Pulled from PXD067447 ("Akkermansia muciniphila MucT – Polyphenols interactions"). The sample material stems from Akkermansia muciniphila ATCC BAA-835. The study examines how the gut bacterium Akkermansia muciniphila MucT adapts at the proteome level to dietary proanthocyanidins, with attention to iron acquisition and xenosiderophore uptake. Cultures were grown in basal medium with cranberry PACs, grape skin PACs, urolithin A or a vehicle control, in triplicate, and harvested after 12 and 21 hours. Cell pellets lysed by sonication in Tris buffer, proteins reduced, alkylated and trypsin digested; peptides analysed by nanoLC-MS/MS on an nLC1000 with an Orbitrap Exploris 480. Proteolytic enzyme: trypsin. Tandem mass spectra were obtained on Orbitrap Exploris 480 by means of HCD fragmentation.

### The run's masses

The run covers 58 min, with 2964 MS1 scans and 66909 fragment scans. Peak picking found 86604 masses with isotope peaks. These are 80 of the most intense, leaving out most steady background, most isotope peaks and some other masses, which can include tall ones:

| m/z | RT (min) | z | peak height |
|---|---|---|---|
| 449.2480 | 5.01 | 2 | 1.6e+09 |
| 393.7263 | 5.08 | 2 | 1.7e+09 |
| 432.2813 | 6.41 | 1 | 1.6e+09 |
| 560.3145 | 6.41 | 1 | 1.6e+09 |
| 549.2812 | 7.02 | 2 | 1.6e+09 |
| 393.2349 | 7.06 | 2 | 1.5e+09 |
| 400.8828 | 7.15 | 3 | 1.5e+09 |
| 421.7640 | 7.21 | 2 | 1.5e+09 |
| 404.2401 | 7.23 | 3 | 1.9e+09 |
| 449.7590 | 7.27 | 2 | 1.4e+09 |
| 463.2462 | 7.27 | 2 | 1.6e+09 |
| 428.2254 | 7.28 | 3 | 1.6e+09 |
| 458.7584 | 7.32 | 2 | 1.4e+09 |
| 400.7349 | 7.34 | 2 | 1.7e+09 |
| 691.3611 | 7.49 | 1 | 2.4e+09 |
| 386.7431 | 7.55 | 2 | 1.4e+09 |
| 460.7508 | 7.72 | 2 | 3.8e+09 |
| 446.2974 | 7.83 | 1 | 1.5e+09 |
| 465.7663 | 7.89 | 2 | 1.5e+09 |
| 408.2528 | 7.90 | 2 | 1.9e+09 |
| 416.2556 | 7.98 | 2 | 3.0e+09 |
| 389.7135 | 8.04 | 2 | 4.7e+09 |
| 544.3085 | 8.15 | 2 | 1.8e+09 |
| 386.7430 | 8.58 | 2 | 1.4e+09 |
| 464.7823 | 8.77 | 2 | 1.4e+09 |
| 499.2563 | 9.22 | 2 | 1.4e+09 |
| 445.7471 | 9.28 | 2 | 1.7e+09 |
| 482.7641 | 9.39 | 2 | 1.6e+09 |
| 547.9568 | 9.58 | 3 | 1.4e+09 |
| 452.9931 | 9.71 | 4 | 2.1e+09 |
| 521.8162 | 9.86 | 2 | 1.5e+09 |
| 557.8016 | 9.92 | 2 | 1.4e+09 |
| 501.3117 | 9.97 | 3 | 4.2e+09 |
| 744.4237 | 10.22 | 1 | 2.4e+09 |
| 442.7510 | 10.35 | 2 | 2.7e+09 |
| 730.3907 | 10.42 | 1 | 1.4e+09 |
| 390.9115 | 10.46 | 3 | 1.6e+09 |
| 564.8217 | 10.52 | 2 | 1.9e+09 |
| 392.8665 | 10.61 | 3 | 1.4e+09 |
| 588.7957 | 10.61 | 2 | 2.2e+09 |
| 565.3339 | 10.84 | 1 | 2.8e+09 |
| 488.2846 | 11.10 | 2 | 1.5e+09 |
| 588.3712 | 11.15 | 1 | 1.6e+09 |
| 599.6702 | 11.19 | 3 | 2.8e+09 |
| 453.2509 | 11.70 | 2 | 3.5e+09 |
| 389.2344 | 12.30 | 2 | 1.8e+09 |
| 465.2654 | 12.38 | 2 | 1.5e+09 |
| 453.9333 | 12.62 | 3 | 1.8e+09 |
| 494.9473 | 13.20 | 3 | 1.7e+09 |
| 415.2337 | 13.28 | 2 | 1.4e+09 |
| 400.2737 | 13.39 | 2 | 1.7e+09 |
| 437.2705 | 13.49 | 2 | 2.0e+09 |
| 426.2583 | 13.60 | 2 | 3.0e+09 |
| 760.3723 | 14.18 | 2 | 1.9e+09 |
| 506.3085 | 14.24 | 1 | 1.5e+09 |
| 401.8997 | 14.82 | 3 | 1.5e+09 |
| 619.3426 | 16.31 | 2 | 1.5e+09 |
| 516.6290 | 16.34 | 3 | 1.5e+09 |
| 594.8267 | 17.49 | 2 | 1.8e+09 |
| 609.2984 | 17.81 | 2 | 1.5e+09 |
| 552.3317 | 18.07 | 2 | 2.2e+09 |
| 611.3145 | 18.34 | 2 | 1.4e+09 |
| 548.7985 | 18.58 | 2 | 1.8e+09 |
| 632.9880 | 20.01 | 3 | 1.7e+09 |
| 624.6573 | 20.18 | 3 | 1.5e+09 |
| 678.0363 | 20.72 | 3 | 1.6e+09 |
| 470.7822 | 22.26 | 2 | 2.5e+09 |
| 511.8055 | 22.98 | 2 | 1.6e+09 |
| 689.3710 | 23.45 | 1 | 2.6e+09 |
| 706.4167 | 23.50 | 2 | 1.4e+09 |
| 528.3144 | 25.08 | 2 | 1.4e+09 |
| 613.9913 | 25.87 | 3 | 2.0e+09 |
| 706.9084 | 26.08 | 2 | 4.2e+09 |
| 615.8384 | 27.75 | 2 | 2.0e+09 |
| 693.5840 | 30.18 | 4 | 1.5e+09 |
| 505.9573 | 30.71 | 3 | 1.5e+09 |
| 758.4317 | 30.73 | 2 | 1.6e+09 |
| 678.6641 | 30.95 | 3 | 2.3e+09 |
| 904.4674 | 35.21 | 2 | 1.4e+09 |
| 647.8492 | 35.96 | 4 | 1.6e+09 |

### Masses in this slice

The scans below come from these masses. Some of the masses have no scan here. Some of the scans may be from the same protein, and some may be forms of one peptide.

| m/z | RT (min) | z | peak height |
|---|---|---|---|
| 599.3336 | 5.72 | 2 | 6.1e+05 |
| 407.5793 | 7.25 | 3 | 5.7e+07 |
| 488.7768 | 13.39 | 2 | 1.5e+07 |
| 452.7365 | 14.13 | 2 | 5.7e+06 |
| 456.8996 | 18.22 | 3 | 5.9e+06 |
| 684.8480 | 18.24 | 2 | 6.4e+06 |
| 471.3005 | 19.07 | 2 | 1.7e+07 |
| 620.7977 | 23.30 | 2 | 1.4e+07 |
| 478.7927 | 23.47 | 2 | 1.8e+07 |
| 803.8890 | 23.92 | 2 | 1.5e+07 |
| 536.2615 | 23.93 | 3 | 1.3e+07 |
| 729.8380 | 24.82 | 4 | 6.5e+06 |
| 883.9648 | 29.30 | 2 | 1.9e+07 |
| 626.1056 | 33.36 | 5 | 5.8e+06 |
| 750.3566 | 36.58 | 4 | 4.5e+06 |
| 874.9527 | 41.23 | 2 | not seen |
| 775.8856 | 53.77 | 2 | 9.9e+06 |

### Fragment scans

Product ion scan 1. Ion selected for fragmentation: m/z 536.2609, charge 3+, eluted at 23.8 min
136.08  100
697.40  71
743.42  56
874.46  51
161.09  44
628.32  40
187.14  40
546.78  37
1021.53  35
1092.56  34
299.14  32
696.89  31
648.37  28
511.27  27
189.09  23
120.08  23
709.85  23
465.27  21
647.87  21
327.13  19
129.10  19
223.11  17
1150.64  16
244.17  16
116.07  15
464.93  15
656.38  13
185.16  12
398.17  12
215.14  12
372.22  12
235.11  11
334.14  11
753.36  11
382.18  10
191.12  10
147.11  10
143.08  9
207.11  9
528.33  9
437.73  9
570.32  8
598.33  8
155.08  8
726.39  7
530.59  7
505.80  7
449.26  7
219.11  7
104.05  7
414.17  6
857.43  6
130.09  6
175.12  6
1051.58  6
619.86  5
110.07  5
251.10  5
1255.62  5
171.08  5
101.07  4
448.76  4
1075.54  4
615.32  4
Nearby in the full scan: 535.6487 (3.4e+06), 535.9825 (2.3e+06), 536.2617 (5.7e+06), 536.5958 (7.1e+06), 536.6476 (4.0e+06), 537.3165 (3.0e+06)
Matched peaks: y1 at 147.11; y3 at 372.22; y4 at 528.33; y5 at 656.38; y6 at 743.42; y7 at 874.46; y7++ at 437.73; y8 at 1021.53; y8++ at 511.27; y9 at 1092.56; y9++ at 546.78; y10 at 1255.62; y10++ at 628.32; y11++ at 709.85; y12++ at 753.36; b2 at 189.09; y1-H2O at 129.10; y1-NH3 at 130.09; y6-NH3 at 726.39; y7-NH3 at 857.43; y9-NH3 at 1075.54; b2-H2O at 171.08; b3-H2O at 334.14; a2 at 161.09; precursor-NH3+++ at 530.59; internal AF-CO at 191.12; internal YA-CO at 207.11; internal AF at 219.11; internal SY-CO at 223.11; internal YA at 235.11; internal SY at 251.10; internal YY-CO at 299.14; internal YY at 327.13; internal YAF at 382.18; internal YYA at 398.17; internal SYY at 414.17; Imm-Q at 101.07; Imm-M at 104.05; Imm-F at 120.08; Imm-Y at 136.08
Possible peptides:
- TSYYAFMSQRPQK: 0.99
From: Glycoside hydrolase family 2 sugar binding (Amuc_0539, B2UP07)

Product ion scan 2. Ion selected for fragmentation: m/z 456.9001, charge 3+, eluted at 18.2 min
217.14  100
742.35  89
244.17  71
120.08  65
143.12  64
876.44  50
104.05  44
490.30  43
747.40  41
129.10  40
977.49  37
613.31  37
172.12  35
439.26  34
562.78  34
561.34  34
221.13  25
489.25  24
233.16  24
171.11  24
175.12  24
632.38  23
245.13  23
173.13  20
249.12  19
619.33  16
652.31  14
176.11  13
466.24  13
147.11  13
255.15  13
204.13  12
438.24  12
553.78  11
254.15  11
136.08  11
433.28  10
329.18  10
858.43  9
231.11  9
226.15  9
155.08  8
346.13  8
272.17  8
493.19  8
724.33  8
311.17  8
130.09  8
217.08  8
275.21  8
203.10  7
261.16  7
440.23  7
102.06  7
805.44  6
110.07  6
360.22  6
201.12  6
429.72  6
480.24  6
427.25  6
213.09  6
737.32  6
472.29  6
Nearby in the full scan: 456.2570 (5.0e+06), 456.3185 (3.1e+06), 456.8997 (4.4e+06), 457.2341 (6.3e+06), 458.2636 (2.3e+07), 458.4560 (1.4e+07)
Matched peaks: y1 at 147.11; y2 at 275.21; y4 at 433.28; y5 at 490.30; y6 at 561.34; y7 at 632.38; y8 at 747.40; y9 at 876.44; y10 at 977.49; y10++ at 489.25; y11++ at 562.78; b2 at 245.13; b6 at 737.32; y1-H2O at 129.10; y1-NH3 at 130.09; y5-H2O at 472.29; y9-H2O at 858.43; y9-H2O++ at 429.72; y10-H2O++ at 480.24; y11-H2O++ at 553.78; a2 at 217.14; internal FT-CO at 221.13; internal FT-H2O at 231.11; internal LF-CO at 233.16; internal FT at 249.12; internal LF at 261.16; internal TED at 346.13; Imm-E at 102.06; Imm-M at 104.05; Imm-F at 120.08
Possible peptides:
- MLFTEDAAGSAKK: 0.99
From: Glycoside hydrolase family 2 sugar binding (Amuc_0539, B2UP07)

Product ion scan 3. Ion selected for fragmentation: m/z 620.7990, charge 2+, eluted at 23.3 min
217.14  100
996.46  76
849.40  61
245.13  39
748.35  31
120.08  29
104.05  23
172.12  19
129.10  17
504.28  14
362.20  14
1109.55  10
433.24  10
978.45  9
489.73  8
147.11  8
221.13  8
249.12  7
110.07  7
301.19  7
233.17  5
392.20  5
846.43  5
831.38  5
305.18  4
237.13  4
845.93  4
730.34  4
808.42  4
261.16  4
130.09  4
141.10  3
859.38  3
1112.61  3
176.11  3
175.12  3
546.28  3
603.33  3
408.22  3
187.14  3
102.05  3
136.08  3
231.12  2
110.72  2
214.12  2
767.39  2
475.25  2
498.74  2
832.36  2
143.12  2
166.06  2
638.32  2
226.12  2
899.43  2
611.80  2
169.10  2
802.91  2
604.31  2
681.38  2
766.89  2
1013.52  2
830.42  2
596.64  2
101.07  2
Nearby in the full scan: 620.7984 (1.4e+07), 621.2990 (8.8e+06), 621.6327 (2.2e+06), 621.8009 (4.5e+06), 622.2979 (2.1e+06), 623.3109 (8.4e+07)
Against scan 2, the neutral mass is about 128.10 Da lighter. Shared peaks include scan 2's b2 and y1. Shifted by that mass: that scan's y4 to 305.18 (y3 here), y5 to 362.20 (y4 here), y6 to 433.24 (y5 here), y7 to 504.28 (y6 here), y9 to 748.35 (y8 here).
Matched peaks: y1 at 147.11; y3 at 305.18; y4 at 362.20; y5 at 433.24; y6 at 504.28; y8 at 748.35; y9 at 849.40; y10 at 996.46; y10++ at 498.74; y11 at 1109.55; b2 at 245.13; b3 at 392.20; y1-H2O at 129.10; y1-NH3 at 130.09; y8-H2O at 730.34; y9-H2O at 831.38; y10-H2O at 978.45; y10-H2O++ at 489.73; a2 at 217.14; precursor-H2O++ at 611.80; internal FT-CO at 221.13; internal LF-CO at 233.17; internal FT at 249.12; internal LF at 261.16; Imm-E at 102.05; Imm-M at 104.05; Imm-F at 120.08
Possible peptides:
- MLFTEDAAGSAK: 0.99
From: Glycoside hydrolase family 2 sugar binding (Amuc_0539, B2UP07)

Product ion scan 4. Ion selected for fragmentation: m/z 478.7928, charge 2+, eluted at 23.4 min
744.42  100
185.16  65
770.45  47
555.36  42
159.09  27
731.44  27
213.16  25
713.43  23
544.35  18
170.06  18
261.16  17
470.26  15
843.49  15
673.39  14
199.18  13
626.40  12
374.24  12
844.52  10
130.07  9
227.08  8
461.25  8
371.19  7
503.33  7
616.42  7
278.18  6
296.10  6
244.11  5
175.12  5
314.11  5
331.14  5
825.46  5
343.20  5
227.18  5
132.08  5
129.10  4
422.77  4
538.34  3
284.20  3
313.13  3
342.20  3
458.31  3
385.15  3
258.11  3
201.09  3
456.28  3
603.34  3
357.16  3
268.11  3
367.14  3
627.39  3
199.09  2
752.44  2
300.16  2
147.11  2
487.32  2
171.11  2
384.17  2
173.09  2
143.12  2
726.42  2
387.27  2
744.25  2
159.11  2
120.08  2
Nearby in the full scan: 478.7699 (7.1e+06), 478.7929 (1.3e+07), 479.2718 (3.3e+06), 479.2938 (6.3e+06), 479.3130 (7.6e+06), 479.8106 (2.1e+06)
Matched peaks: y1 at 147.11; y3 at 261.16; y4 at 374.24; y5 at 487.32; y6 at 544.35; y7 at 673.39; y8 at 744.42; y9 at 843.49; b2 at 213.16; b3 at 284.20; b5 at 470.26; y1-H2O at 129.10; y8-H2O at 726.42; a2 at 185.16; internal VA-CO at 143.12; internal VA at 171.11; internal AE-CO at 173.09; internal LI-CO at 199.18; internal AE at 201.09; internal LI at 227.18; internal AEG at 258.11; internal VAE at 300.16; internal AEGL at 371.19
Possible peptides:
- LVAEGLIGGK: 0.99
From: Glycoside hydrolase family 2 sugar binding (Amuc_0539, B2UP07)
Probably co-isolated: WGSAPALVR [z=2] - y1 at 175.12; b2 at 244.11; b3 at 331.14; y3 at 387.27; y4 at 458.31; y5 at 555.36; y6 at 626.40; y7 at 713.43; y8 at 770.45

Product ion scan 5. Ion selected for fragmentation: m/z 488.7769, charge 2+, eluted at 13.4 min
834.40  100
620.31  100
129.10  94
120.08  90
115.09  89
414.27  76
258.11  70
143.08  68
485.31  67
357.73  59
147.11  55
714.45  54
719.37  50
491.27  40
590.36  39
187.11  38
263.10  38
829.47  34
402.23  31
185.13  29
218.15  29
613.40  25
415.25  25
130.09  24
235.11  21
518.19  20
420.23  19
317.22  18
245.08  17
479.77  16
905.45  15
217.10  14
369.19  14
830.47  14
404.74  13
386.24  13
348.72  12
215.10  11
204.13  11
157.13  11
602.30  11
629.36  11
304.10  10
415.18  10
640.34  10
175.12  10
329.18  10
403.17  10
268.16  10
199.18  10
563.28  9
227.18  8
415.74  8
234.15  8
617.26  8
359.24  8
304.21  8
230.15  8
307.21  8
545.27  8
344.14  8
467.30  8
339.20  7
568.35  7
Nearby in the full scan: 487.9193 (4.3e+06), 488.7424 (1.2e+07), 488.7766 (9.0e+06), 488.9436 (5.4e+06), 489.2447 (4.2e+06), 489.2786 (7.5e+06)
Matched peaks: y1 at 147.11; y3 at 317.22; y4 at 414.27; y5 at 485.31; y6 at 613.40; y6++ at 307.21; y7 at 714.45; y7++ at 357.73; y8 at 829.47; y8++ at 415.25; b2 at 263.10; b5 at 563.28; y1-H2O at 129.10; y1-NH3 at 130.09; y7-H2O++ at 348.72; b5-H2O at 545.27; a2 at 235.11; precursor-H2O++ at 479.77; internal PGL at 268.16; internal APGL at 339.20; Imm-F at 120.08
Possible peptides:
- FDTKAPGLK: 0.99
From: Glycoside hydrolase family 2 sugar binding (Amuc_0539, B2UP07)
Probably co-isolated: AADVEACVAK [z=2] - b2 at 143.08; y2 at 218.15; b3 at 258.11; y4 at 420.23; y5 at 491.27; y6 at 620.31; y7 at 719.37; y8 at 834.40

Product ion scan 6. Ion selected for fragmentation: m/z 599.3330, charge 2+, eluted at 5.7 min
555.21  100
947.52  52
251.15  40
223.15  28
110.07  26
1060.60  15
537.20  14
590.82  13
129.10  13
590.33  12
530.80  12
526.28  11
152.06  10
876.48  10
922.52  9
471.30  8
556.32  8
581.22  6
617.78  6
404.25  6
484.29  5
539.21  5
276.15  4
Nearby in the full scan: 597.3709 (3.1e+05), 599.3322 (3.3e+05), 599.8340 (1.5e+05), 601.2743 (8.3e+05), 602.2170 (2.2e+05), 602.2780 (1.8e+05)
Matched peaks: y2 at 276.15; y3 at 404.25; y7 at 876.48; y8 at 947.52; y9 at 1060.60; y9++ at 530.80; b2 at 251.15; b9++ at 526.28; y1-H2O at 129.10; a2 at 223.15; precursor-H2O++ at 590.33; precursor-NH3++ at 590.82; Imm-H at 110.07
Possible peptides:
- HLASKQEKEK: 0.99
From: Sel1 domain protein repeat-containing protein (Amuc_1450, B2UKZ9)

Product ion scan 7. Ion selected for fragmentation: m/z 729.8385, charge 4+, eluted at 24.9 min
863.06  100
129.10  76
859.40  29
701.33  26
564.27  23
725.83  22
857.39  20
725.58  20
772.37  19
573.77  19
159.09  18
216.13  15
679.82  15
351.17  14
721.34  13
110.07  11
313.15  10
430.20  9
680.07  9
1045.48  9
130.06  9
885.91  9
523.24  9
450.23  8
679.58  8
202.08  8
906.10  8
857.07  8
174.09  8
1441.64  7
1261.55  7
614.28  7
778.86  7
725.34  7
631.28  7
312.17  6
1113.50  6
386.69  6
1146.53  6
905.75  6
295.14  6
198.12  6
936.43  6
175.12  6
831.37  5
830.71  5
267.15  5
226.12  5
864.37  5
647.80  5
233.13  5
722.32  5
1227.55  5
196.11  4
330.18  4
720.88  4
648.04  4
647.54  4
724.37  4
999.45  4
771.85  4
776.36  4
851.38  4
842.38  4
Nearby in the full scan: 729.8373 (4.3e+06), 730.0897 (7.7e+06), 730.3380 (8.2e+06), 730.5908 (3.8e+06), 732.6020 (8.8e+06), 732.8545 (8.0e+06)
Matched peaks: y1 at 175.12; y4 at 450.23; y5 at 564.27; y6 at 701.33; y6++ at 351.17; y7 at 772.37; y7++ at 386.69; y8 at 859.40; y8++ at 430.20; y9 at 1045.48; y9++ at 523.24; y10 at 1146.53; y10++ at 573.77; y11 at 1261.55; y11++ at 631.28; y20+++ at 776.36; y21+++ at 830.71; y22+++ at 863.06; y22++++ at 647.54; y23+++ at 905.75; b2 at 202.08; b3 at 330.18; b13++ at 778.86; b15++ at 885.91; b16++ at 936.43; y8-NH3 at 842.38; b3-H2O at 312.17; b3-NH3 at 313.15; a2 at 174.09; precursor-H2O++++ at 725.34; precursor-NH3++++ at 725.58; internal SK-H2O at 198.12; internal SK at 216.13; Imm-H at 110.07; Imm-W at 159.09; y22++++ iso1 at 647.80; y22++++ iso2 at 648.04; precursor-NH3++++ iso1 at 725.83
Possible peptides:
- NSKPYFTREFGDNVDTWSAHNSTSR: 0.99
From: Glycoside hydrolase family 2 sugar binding (Amuc_0539, B2UP07)

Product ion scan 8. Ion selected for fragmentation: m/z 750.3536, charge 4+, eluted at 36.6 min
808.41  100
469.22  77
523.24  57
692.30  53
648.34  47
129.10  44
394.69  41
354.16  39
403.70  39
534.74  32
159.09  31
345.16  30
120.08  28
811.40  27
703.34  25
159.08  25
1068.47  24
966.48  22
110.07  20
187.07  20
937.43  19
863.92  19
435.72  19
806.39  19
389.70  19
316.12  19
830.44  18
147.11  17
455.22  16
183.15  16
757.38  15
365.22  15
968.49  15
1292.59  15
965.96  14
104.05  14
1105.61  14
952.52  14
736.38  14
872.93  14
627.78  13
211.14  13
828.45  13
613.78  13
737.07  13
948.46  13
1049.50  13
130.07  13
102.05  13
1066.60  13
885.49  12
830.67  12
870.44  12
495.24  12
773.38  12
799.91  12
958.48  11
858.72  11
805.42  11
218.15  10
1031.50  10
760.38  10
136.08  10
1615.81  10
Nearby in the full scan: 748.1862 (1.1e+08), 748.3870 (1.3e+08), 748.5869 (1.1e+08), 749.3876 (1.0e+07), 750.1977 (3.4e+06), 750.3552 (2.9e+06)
Matched peaks: y1 at 147.11; y2 at 218.15; y3 at 365.22; y6 at 648.34; y7 at 811.40; y8 at 948.46; y9 at 1049.50; y11 at 1292.59; y12++ at 703.34; y14 at 1615.81; y14++ at 808.41; y15++ at 872.93; y17++ at 1031.50; b4 at 523.24; b6++ at 354.16; b7 at 806.39; b7++ at 403.70; b8 at 937.43; b8++ at 469.22; b9 at 1068.47; b9++ at 534.74; b10++ at 627.78; b11++ at 692.30; y1-H2O at 129.10; y15-H2O++ at 863.92; b6-H2O++ at 345.16; b7-H2O++ at 394.69; a4 at 495.24; internal AD-CO at 159.08; internal PI-CO at 183.15; internal AD at 187.07; internal PI at 211.14; Imm-E at 102.05; Imm-M at 104.05; Imm-H at 110.07; Imm-F at 120.08; Imm-Y at 136.08; Imm-W at 159.09
Possible peptides:
- DRNHPSVMMWEPILNETHYPADFAK: 0.99
From: Glycoside hydrolase family 2 sugar binding (Amuc_0539, B2UP07)

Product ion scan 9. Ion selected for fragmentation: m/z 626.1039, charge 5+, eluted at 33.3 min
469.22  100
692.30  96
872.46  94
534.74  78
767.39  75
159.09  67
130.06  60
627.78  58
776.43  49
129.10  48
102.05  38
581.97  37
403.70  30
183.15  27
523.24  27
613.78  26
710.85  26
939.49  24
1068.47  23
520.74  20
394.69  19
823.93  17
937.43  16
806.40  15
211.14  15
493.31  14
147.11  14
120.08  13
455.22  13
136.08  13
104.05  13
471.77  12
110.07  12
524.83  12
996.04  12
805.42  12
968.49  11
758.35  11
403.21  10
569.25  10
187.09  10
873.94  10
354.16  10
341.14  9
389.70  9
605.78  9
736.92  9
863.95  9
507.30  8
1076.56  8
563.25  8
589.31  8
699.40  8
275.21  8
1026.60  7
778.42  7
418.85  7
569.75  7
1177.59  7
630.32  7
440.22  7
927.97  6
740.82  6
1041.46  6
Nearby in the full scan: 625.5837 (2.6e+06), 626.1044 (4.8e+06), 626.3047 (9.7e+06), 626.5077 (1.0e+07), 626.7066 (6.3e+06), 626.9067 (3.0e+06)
Relative to scan 8, the neutral mass is about 128.10 Da heavier. Shared peaks include scan 8's b7++, b8, b8++, b9, b9++, b10++, b11++ and y1. Moved by the same mass: that scan's y3 to 493.31 (y4 here), y6 to 776.43 (y7 here), y7 to 939.49 (y8 here), y8 to 1076.56 (y9 here), y9 to 1177.59 (y10 here).
Matched peaks: y1 at 147.11; y2 at 275.21; y4 at 493.31; y7 at 776.43; y8 at 939.49; y9 at 1076.56; y10 at 1177.59; y10++ at 589.31; y12++ at 710.85; y13++ at 767.39; y14++ at 823.93; y15++ at 872.46; y15+++ at 581.97; b4 at 523.24; b6++ at 354.16; b7++ at 403.70; b8 at 937.43; b8++ at 469.22; b9 at 1068.47; b9++ at 534.74; b10++ at 627.78; b10+++ at 418.85; b11++ at 692.30; y1-H2O at 129.10; y15-NH3++ at 863.95; y16-H2O++ at 927.97; b7-H2O++ at 394.69; internal PI-CO at 183.15; internal PI at 211.14; internal PADFAK at 630.32; Imm-E at 102.05; Imm-M at 104.05; Imm-H at 110.07; Imm-F at 120.08; Imm-Y at 136.08; Imm-W at 159.09
Possible peptides:
- DRNHPSVMMWEPILNETHYPADFAKK: 0.99
From: Glycoside hydrolase family 2 sugar binding (Amuc_0539, B2UP07)

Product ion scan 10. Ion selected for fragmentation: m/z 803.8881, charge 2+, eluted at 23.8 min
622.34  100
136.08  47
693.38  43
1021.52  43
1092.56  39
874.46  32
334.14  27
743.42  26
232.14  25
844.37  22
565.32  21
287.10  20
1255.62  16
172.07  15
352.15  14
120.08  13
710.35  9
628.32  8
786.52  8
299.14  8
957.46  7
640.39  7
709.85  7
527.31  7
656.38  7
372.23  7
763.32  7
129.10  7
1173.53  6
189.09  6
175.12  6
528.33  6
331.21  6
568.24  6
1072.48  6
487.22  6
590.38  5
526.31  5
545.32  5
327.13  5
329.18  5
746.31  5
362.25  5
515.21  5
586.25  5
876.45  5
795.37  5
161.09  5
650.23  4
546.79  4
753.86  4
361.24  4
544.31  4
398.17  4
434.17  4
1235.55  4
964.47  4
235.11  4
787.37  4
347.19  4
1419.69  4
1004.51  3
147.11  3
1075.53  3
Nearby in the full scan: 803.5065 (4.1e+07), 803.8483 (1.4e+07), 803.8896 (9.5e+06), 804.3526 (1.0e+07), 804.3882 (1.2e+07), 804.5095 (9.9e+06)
Same neutral mass as scan 1, in a different charge state and at about the same time. Shared peaks include scan 1's y6, y7, y8, y9, y9++, y10, y10++ and y11++.
Matched peaks: y1 at 147.11; y3 at 372.23; y4 at 528.33; y5 at 656.38; y6 at 743.42; y7 at 874.46; y8 at 1021.52; y9 at 1092.56; y9++ at 546.79; y10 at 1255.62; y10++ at 628.32; y11++ at 709.85; b2 at 189.09; b3 at 352.15; b4 at 515.21; b5 at 586.25; b10 at 1235.55; y1-H2O at 129.10; y9-NH3 at 1075.53; b3-H2O at 334.14; b5-H2O at 568.24; a2 at 161.09; a4 at 487.22; precursor-NH3++ at 795.37; internal YA at 235.11; internal YY-CO at 299.14; internal YY at 327.13; internal YYA at 398.17; Imm-F at 120.08; Imm-Y at 136.08; y11++ iso1 at 710.35
Possible peptides:
- TSYYAFMSQRPQK: 0.99
From: Glycoside hydrolase family 2 sugar binding (Amuc_0539, B2UP07)

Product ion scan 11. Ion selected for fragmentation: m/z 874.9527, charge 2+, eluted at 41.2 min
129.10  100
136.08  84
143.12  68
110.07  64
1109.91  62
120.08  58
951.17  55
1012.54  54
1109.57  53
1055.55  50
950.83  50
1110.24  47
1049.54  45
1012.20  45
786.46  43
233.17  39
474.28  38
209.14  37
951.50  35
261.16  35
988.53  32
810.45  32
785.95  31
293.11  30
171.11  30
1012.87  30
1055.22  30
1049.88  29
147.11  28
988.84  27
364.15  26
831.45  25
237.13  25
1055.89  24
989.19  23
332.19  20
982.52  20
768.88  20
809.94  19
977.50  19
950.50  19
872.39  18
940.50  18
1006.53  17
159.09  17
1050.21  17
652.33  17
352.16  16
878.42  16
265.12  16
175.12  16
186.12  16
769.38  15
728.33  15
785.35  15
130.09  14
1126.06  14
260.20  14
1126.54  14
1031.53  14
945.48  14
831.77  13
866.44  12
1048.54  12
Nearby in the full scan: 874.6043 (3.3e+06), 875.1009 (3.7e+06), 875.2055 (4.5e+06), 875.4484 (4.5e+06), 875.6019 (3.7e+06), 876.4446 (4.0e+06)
Matched peaks: no assignments
Possible peptides: no confident match

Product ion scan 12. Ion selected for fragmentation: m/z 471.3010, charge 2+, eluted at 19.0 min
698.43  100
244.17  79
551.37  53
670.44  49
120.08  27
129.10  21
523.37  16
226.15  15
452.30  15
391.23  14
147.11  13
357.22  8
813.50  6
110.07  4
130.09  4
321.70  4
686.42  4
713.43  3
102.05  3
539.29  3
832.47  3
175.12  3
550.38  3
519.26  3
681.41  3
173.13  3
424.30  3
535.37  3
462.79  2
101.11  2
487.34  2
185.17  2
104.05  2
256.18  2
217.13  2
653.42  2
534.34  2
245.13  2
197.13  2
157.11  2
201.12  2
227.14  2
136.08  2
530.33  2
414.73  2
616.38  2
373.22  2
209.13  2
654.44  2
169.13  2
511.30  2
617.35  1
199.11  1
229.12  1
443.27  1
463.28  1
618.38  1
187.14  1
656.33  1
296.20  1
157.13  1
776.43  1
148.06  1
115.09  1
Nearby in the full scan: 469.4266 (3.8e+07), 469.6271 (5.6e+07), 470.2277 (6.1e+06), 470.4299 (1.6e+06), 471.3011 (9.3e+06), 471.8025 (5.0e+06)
Matched peaks: y1 at 147.11; y2 at 244.17; y3 at 391.23; y6 at 686.42; b2 at 256.18; b4 at 452.30; b5 at 551.37; b6 at 698.43; y1-H2O at 129.10; y1-NH3 at 130.09; y2-H2O at 226.15; y2-NH3 at 227.14; y3-H2O at 373.22; b5-NH3 at 534.34; b6-NH3 at 681.41; a4 at 424.30; a5 at 523.37; a6 at 670.44; precursor-NH3++ at 462.79; internal VP-CO at 169.13; internal VP at 197.13; internal FP-CO at 217.13; internal FP at 245.13; internal VPV at 296.20; internal PVVF at 443.27; Imm-K at 101.11; Imm-F at 120.08
Possible peptides:
- RVPVVFPK: 0.99
From: Glycoside hydrolase family 2 sugar binding (Amuc_0539, B2UP07)

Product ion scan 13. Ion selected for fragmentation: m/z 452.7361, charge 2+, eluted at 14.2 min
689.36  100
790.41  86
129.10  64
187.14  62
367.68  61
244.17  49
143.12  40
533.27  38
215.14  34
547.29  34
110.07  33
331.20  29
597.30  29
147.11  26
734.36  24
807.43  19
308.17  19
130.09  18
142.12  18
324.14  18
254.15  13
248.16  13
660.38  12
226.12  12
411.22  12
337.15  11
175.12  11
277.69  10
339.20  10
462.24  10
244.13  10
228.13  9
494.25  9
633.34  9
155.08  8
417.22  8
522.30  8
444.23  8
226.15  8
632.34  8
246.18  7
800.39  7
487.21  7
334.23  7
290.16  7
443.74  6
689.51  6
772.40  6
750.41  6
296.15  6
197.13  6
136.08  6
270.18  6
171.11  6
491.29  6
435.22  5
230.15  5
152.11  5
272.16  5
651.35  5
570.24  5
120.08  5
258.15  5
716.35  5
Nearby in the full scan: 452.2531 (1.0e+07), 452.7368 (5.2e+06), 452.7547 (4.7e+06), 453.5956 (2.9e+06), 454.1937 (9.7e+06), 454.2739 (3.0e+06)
Matched peaks: y1 at 147.11; y2 at 248.16; y3 at 411.22; y4 at 597.30; y5 at 734.36; y5++ at 367.68; y6++ at 417.22; b2 at 171.11; b3 at 308.17; b4 at 494.25; y1-H2O at 129.10; y1-NH3 at 130.09; y2-H2O at 230.15; y5-H2O at 716.35; b3-H2O at 290.16; a2 at 143.12; precursor-NH3++ at 444.23; internal HWY at 487.21; Imm-H at 110.07; Imm-Y at 136.08
Possible peptides:
- AVHWYTK: 0.99
From: Sel1 domain protein repeat-containing protein (Amuc_1450, B2UKZ9)

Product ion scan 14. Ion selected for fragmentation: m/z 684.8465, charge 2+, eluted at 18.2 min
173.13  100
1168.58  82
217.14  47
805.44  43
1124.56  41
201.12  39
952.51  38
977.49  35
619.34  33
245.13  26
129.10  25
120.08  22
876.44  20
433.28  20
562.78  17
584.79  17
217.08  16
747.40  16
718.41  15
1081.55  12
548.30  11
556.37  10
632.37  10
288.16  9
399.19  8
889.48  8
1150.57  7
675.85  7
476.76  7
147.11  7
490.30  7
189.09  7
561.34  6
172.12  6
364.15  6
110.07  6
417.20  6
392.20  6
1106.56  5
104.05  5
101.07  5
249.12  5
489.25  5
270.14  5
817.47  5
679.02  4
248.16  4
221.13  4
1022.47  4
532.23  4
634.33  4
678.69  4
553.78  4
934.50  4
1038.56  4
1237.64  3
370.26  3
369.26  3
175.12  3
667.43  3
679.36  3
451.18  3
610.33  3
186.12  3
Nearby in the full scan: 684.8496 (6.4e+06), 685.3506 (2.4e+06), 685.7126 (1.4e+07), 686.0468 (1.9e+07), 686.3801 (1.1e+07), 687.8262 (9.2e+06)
Same neutral mass as scan 2, in a different charge state and at about the same time. Shared peaks include that scan's y5, y6, y7, y8, y9, y10, y10++ and y11++.
Matched peaks: y1 at 147.11; y4 at 433.28; y5 at 490.30; y6 at 561.34; y7 at 632.37; y8 at 747.40; y9 at 876.44; y10 at 977.49; y10++ at 489.25; y11 at 1124.56; y11++ at 562.78; y12 at 1237.64; b2 at 245.13; b3 at 392.20; y1-H2O at 129.10; y11-H2O at 1106.56; y11-H2O++ at 553.78; y12-H2O++ at 610.33; a2 at 217.14; precursor-H2O++ at 675.85; Imm-M at 104.05; Imm-F at 120.08
Possible peptides:
- MLFTEDAAGSAKK: 0.99
From: Glycoside hydrolase family 2 sugar binding (Amuc_0539, B2UP07)

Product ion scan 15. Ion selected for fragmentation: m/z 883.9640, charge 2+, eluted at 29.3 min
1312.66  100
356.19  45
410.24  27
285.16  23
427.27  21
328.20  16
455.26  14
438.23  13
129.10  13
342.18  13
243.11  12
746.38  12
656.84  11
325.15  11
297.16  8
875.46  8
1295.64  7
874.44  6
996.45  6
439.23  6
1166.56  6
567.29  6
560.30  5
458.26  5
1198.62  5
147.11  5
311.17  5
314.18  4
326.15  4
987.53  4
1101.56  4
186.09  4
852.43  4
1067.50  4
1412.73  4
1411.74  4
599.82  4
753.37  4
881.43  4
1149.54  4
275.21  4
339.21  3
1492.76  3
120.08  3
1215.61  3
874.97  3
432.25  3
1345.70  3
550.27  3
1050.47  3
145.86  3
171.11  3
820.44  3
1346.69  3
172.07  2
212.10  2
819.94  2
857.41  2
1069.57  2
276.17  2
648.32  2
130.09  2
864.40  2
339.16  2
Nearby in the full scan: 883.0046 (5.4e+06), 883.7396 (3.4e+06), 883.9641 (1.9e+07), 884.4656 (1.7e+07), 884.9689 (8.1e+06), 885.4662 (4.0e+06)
Matched peaks: y1 at 147.11; y4 at 432.25; y5 at 560.30; y6 at 746.38; y7 at 874.44; y8 at 987.53; y9 at 1101.56; y10 at 1215.61; y11 at 1312.66; y11++ at 656.84; y12 at 1411.74; b2 at 171.11; b3 at 285.16; b4 at 356.19; b5 at 455.26; y1-H2O at 129.10; y1-NH3 at 130.09; y7-NH3 at 857.41; y11-NH3 at 1295.64; y11-NH3++ at 648.32; b4-NH3 at 339.16; b5-NH3 at 438.23; a4 at 328.20; a5 at 427.27; internal GN at 172.07; internal NA at 186.09; internal PN at 212.10; internal GNA at 243.11; internal VPN at 311.17; internal PNN at 326.15; internal NNL at 342.18; internal PNNL at 439.23; internal PNNLQ at 567.29; internal PNNLQW at 753.37; y12 iso1 at 1412.73
Possible peptides:
- LGNAVPNNLQWQDAVK: 0.99
From: Glycoside hydrolase family 2 sugar binding (Amuc_0539, B2UP07)

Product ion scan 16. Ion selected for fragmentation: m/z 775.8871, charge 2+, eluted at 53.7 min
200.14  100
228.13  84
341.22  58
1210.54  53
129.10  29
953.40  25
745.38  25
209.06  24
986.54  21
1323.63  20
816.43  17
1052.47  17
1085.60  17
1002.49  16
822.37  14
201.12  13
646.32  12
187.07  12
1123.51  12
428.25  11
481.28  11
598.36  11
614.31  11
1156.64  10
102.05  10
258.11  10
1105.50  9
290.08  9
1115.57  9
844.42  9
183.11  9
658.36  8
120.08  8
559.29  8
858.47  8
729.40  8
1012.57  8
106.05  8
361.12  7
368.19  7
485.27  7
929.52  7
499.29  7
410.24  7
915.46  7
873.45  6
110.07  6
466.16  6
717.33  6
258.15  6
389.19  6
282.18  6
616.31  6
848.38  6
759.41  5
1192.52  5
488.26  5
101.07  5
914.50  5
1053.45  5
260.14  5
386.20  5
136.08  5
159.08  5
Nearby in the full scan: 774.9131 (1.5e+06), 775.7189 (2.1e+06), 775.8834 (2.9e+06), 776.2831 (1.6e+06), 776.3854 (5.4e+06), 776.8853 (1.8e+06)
Matched peaks: y1 at 106.05; y2 at 209.06; y5 at 466.16; y8 at 822.37; y9 at 953.40; y10 at 1052.47; y11 at 1123.51; y12 at 1210.54; y13 at 1323.63; b2 at 228.13; b3 at 341.22; b4 at 428.25; b5 at 499.29; b6 at 598.36; b7 at 729.40; b9 at 986.54; b10 at 1085.60; b11 at 1156.64; y11-H2O at 1105.50; y12-H2O at 1192.52; b4-H2O at 410.24; b5-H2O at 481.28; a2 at 200.14; internal SA at 159.08; internal IS-H2O at 183.11; internal GE at 187.07; internal IS at 201.12; internal AGE at 258.11; internal KE at 258.15; internal MK at 260.14; internal GEC at 290.08; internal AGEC at 361.12; internal MKE at 389.19; internal VMKE at 488.26; Imm-E at 102.05
Possible peptides:
- NLISAVMKEVAGECS: 0.90
From: Beta-lactamase (Amuc_0106, B2ULQ7)

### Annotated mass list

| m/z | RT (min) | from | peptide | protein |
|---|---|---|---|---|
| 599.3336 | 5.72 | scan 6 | HLASKQEKEK | Sel1 domain protein repeat-containing protein (B2UKZ9) |
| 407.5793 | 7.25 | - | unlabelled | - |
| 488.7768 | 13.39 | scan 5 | FDTKAPGLK | Glycoside hydrolase family 2 sugar binding (B2UP07) |
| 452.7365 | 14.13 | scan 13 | AVHWYTK | Sel1 domain protein repeat-containing protein (B2UKZ9) |
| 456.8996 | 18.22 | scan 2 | MLFTEDAAGSAKK | Glycoside hydrolase family 2 sugar binding (B2UP07) |
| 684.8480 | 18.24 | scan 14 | MLFTEDAAGSAKK | Glycoside hydrolase family 2 sugar binding (B2UP07) |
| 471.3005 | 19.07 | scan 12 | RVPVVFPK | Glycoside hydrolase family 2 sugar binding (B2UP07) |
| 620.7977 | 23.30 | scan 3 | MLFTEDAAGSAK | Glycoside hydrolase family 2 sugar binding (B2UP07) |
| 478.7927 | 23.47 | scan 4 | LVAEGLIGGK | Glycoside hydrolase family 2 sugar binding (B2UP07) |
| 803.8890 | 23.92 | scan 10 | TSYYAFMSQRPQK | Glycoside hydrolase family 2 sugar binding (B2UP07) |
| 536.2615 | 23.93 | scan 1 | TSYYAFMSQRPQK | Glycoside hydrolase family 2 sugar binding (B2UP07) |
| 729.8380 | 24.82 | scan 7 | NSKPYFTREFGDNVDTWSAHNSTSR | Glycoside hydrolase family 2 sugar binding (B2UP07) |
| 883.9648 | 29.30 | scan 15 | LGNAVPNNLQWQDAVK | Glycoside hydrolase family 2 sugar binding (B2UP07) |
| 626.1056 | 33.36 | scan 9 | DRNHPSVMMWEPILNETHYPADFAKK | Glycoside hydrolase family 2 sugar binding (B2UP07) |
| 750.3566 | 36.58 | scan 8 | DRNHPSVMMWEPILNETHYPADFAK | Glycoside hydrolase family 2 sugar binding (B2UP07) |
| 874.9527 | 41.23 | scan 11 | unlabelled | - |
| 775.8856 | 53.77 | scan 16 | NLISAVMKEVAGECS | Beta-lactamase (B2ULQ7) |

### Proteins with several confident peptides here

- Scans 1, 2, 3, 4, 5, 7, 8, 9, 10, 12, 14 and 15: 10 peptides of Glycoside hydrolase family 2 sugar binding (Amuc_0539, B2UP07). These scans cover residues 377-392, 453-478, 527-551, 621-633, 690-697, 718-727 and 846-867 of its 913 residues.
- Scans 6 and 13: 2 peptides of Sel1 domain protein repeat-containing protein (Amuc_1450, B2UKZ9). These scans cover residues 272-278 and 365-374 of its 380 residues.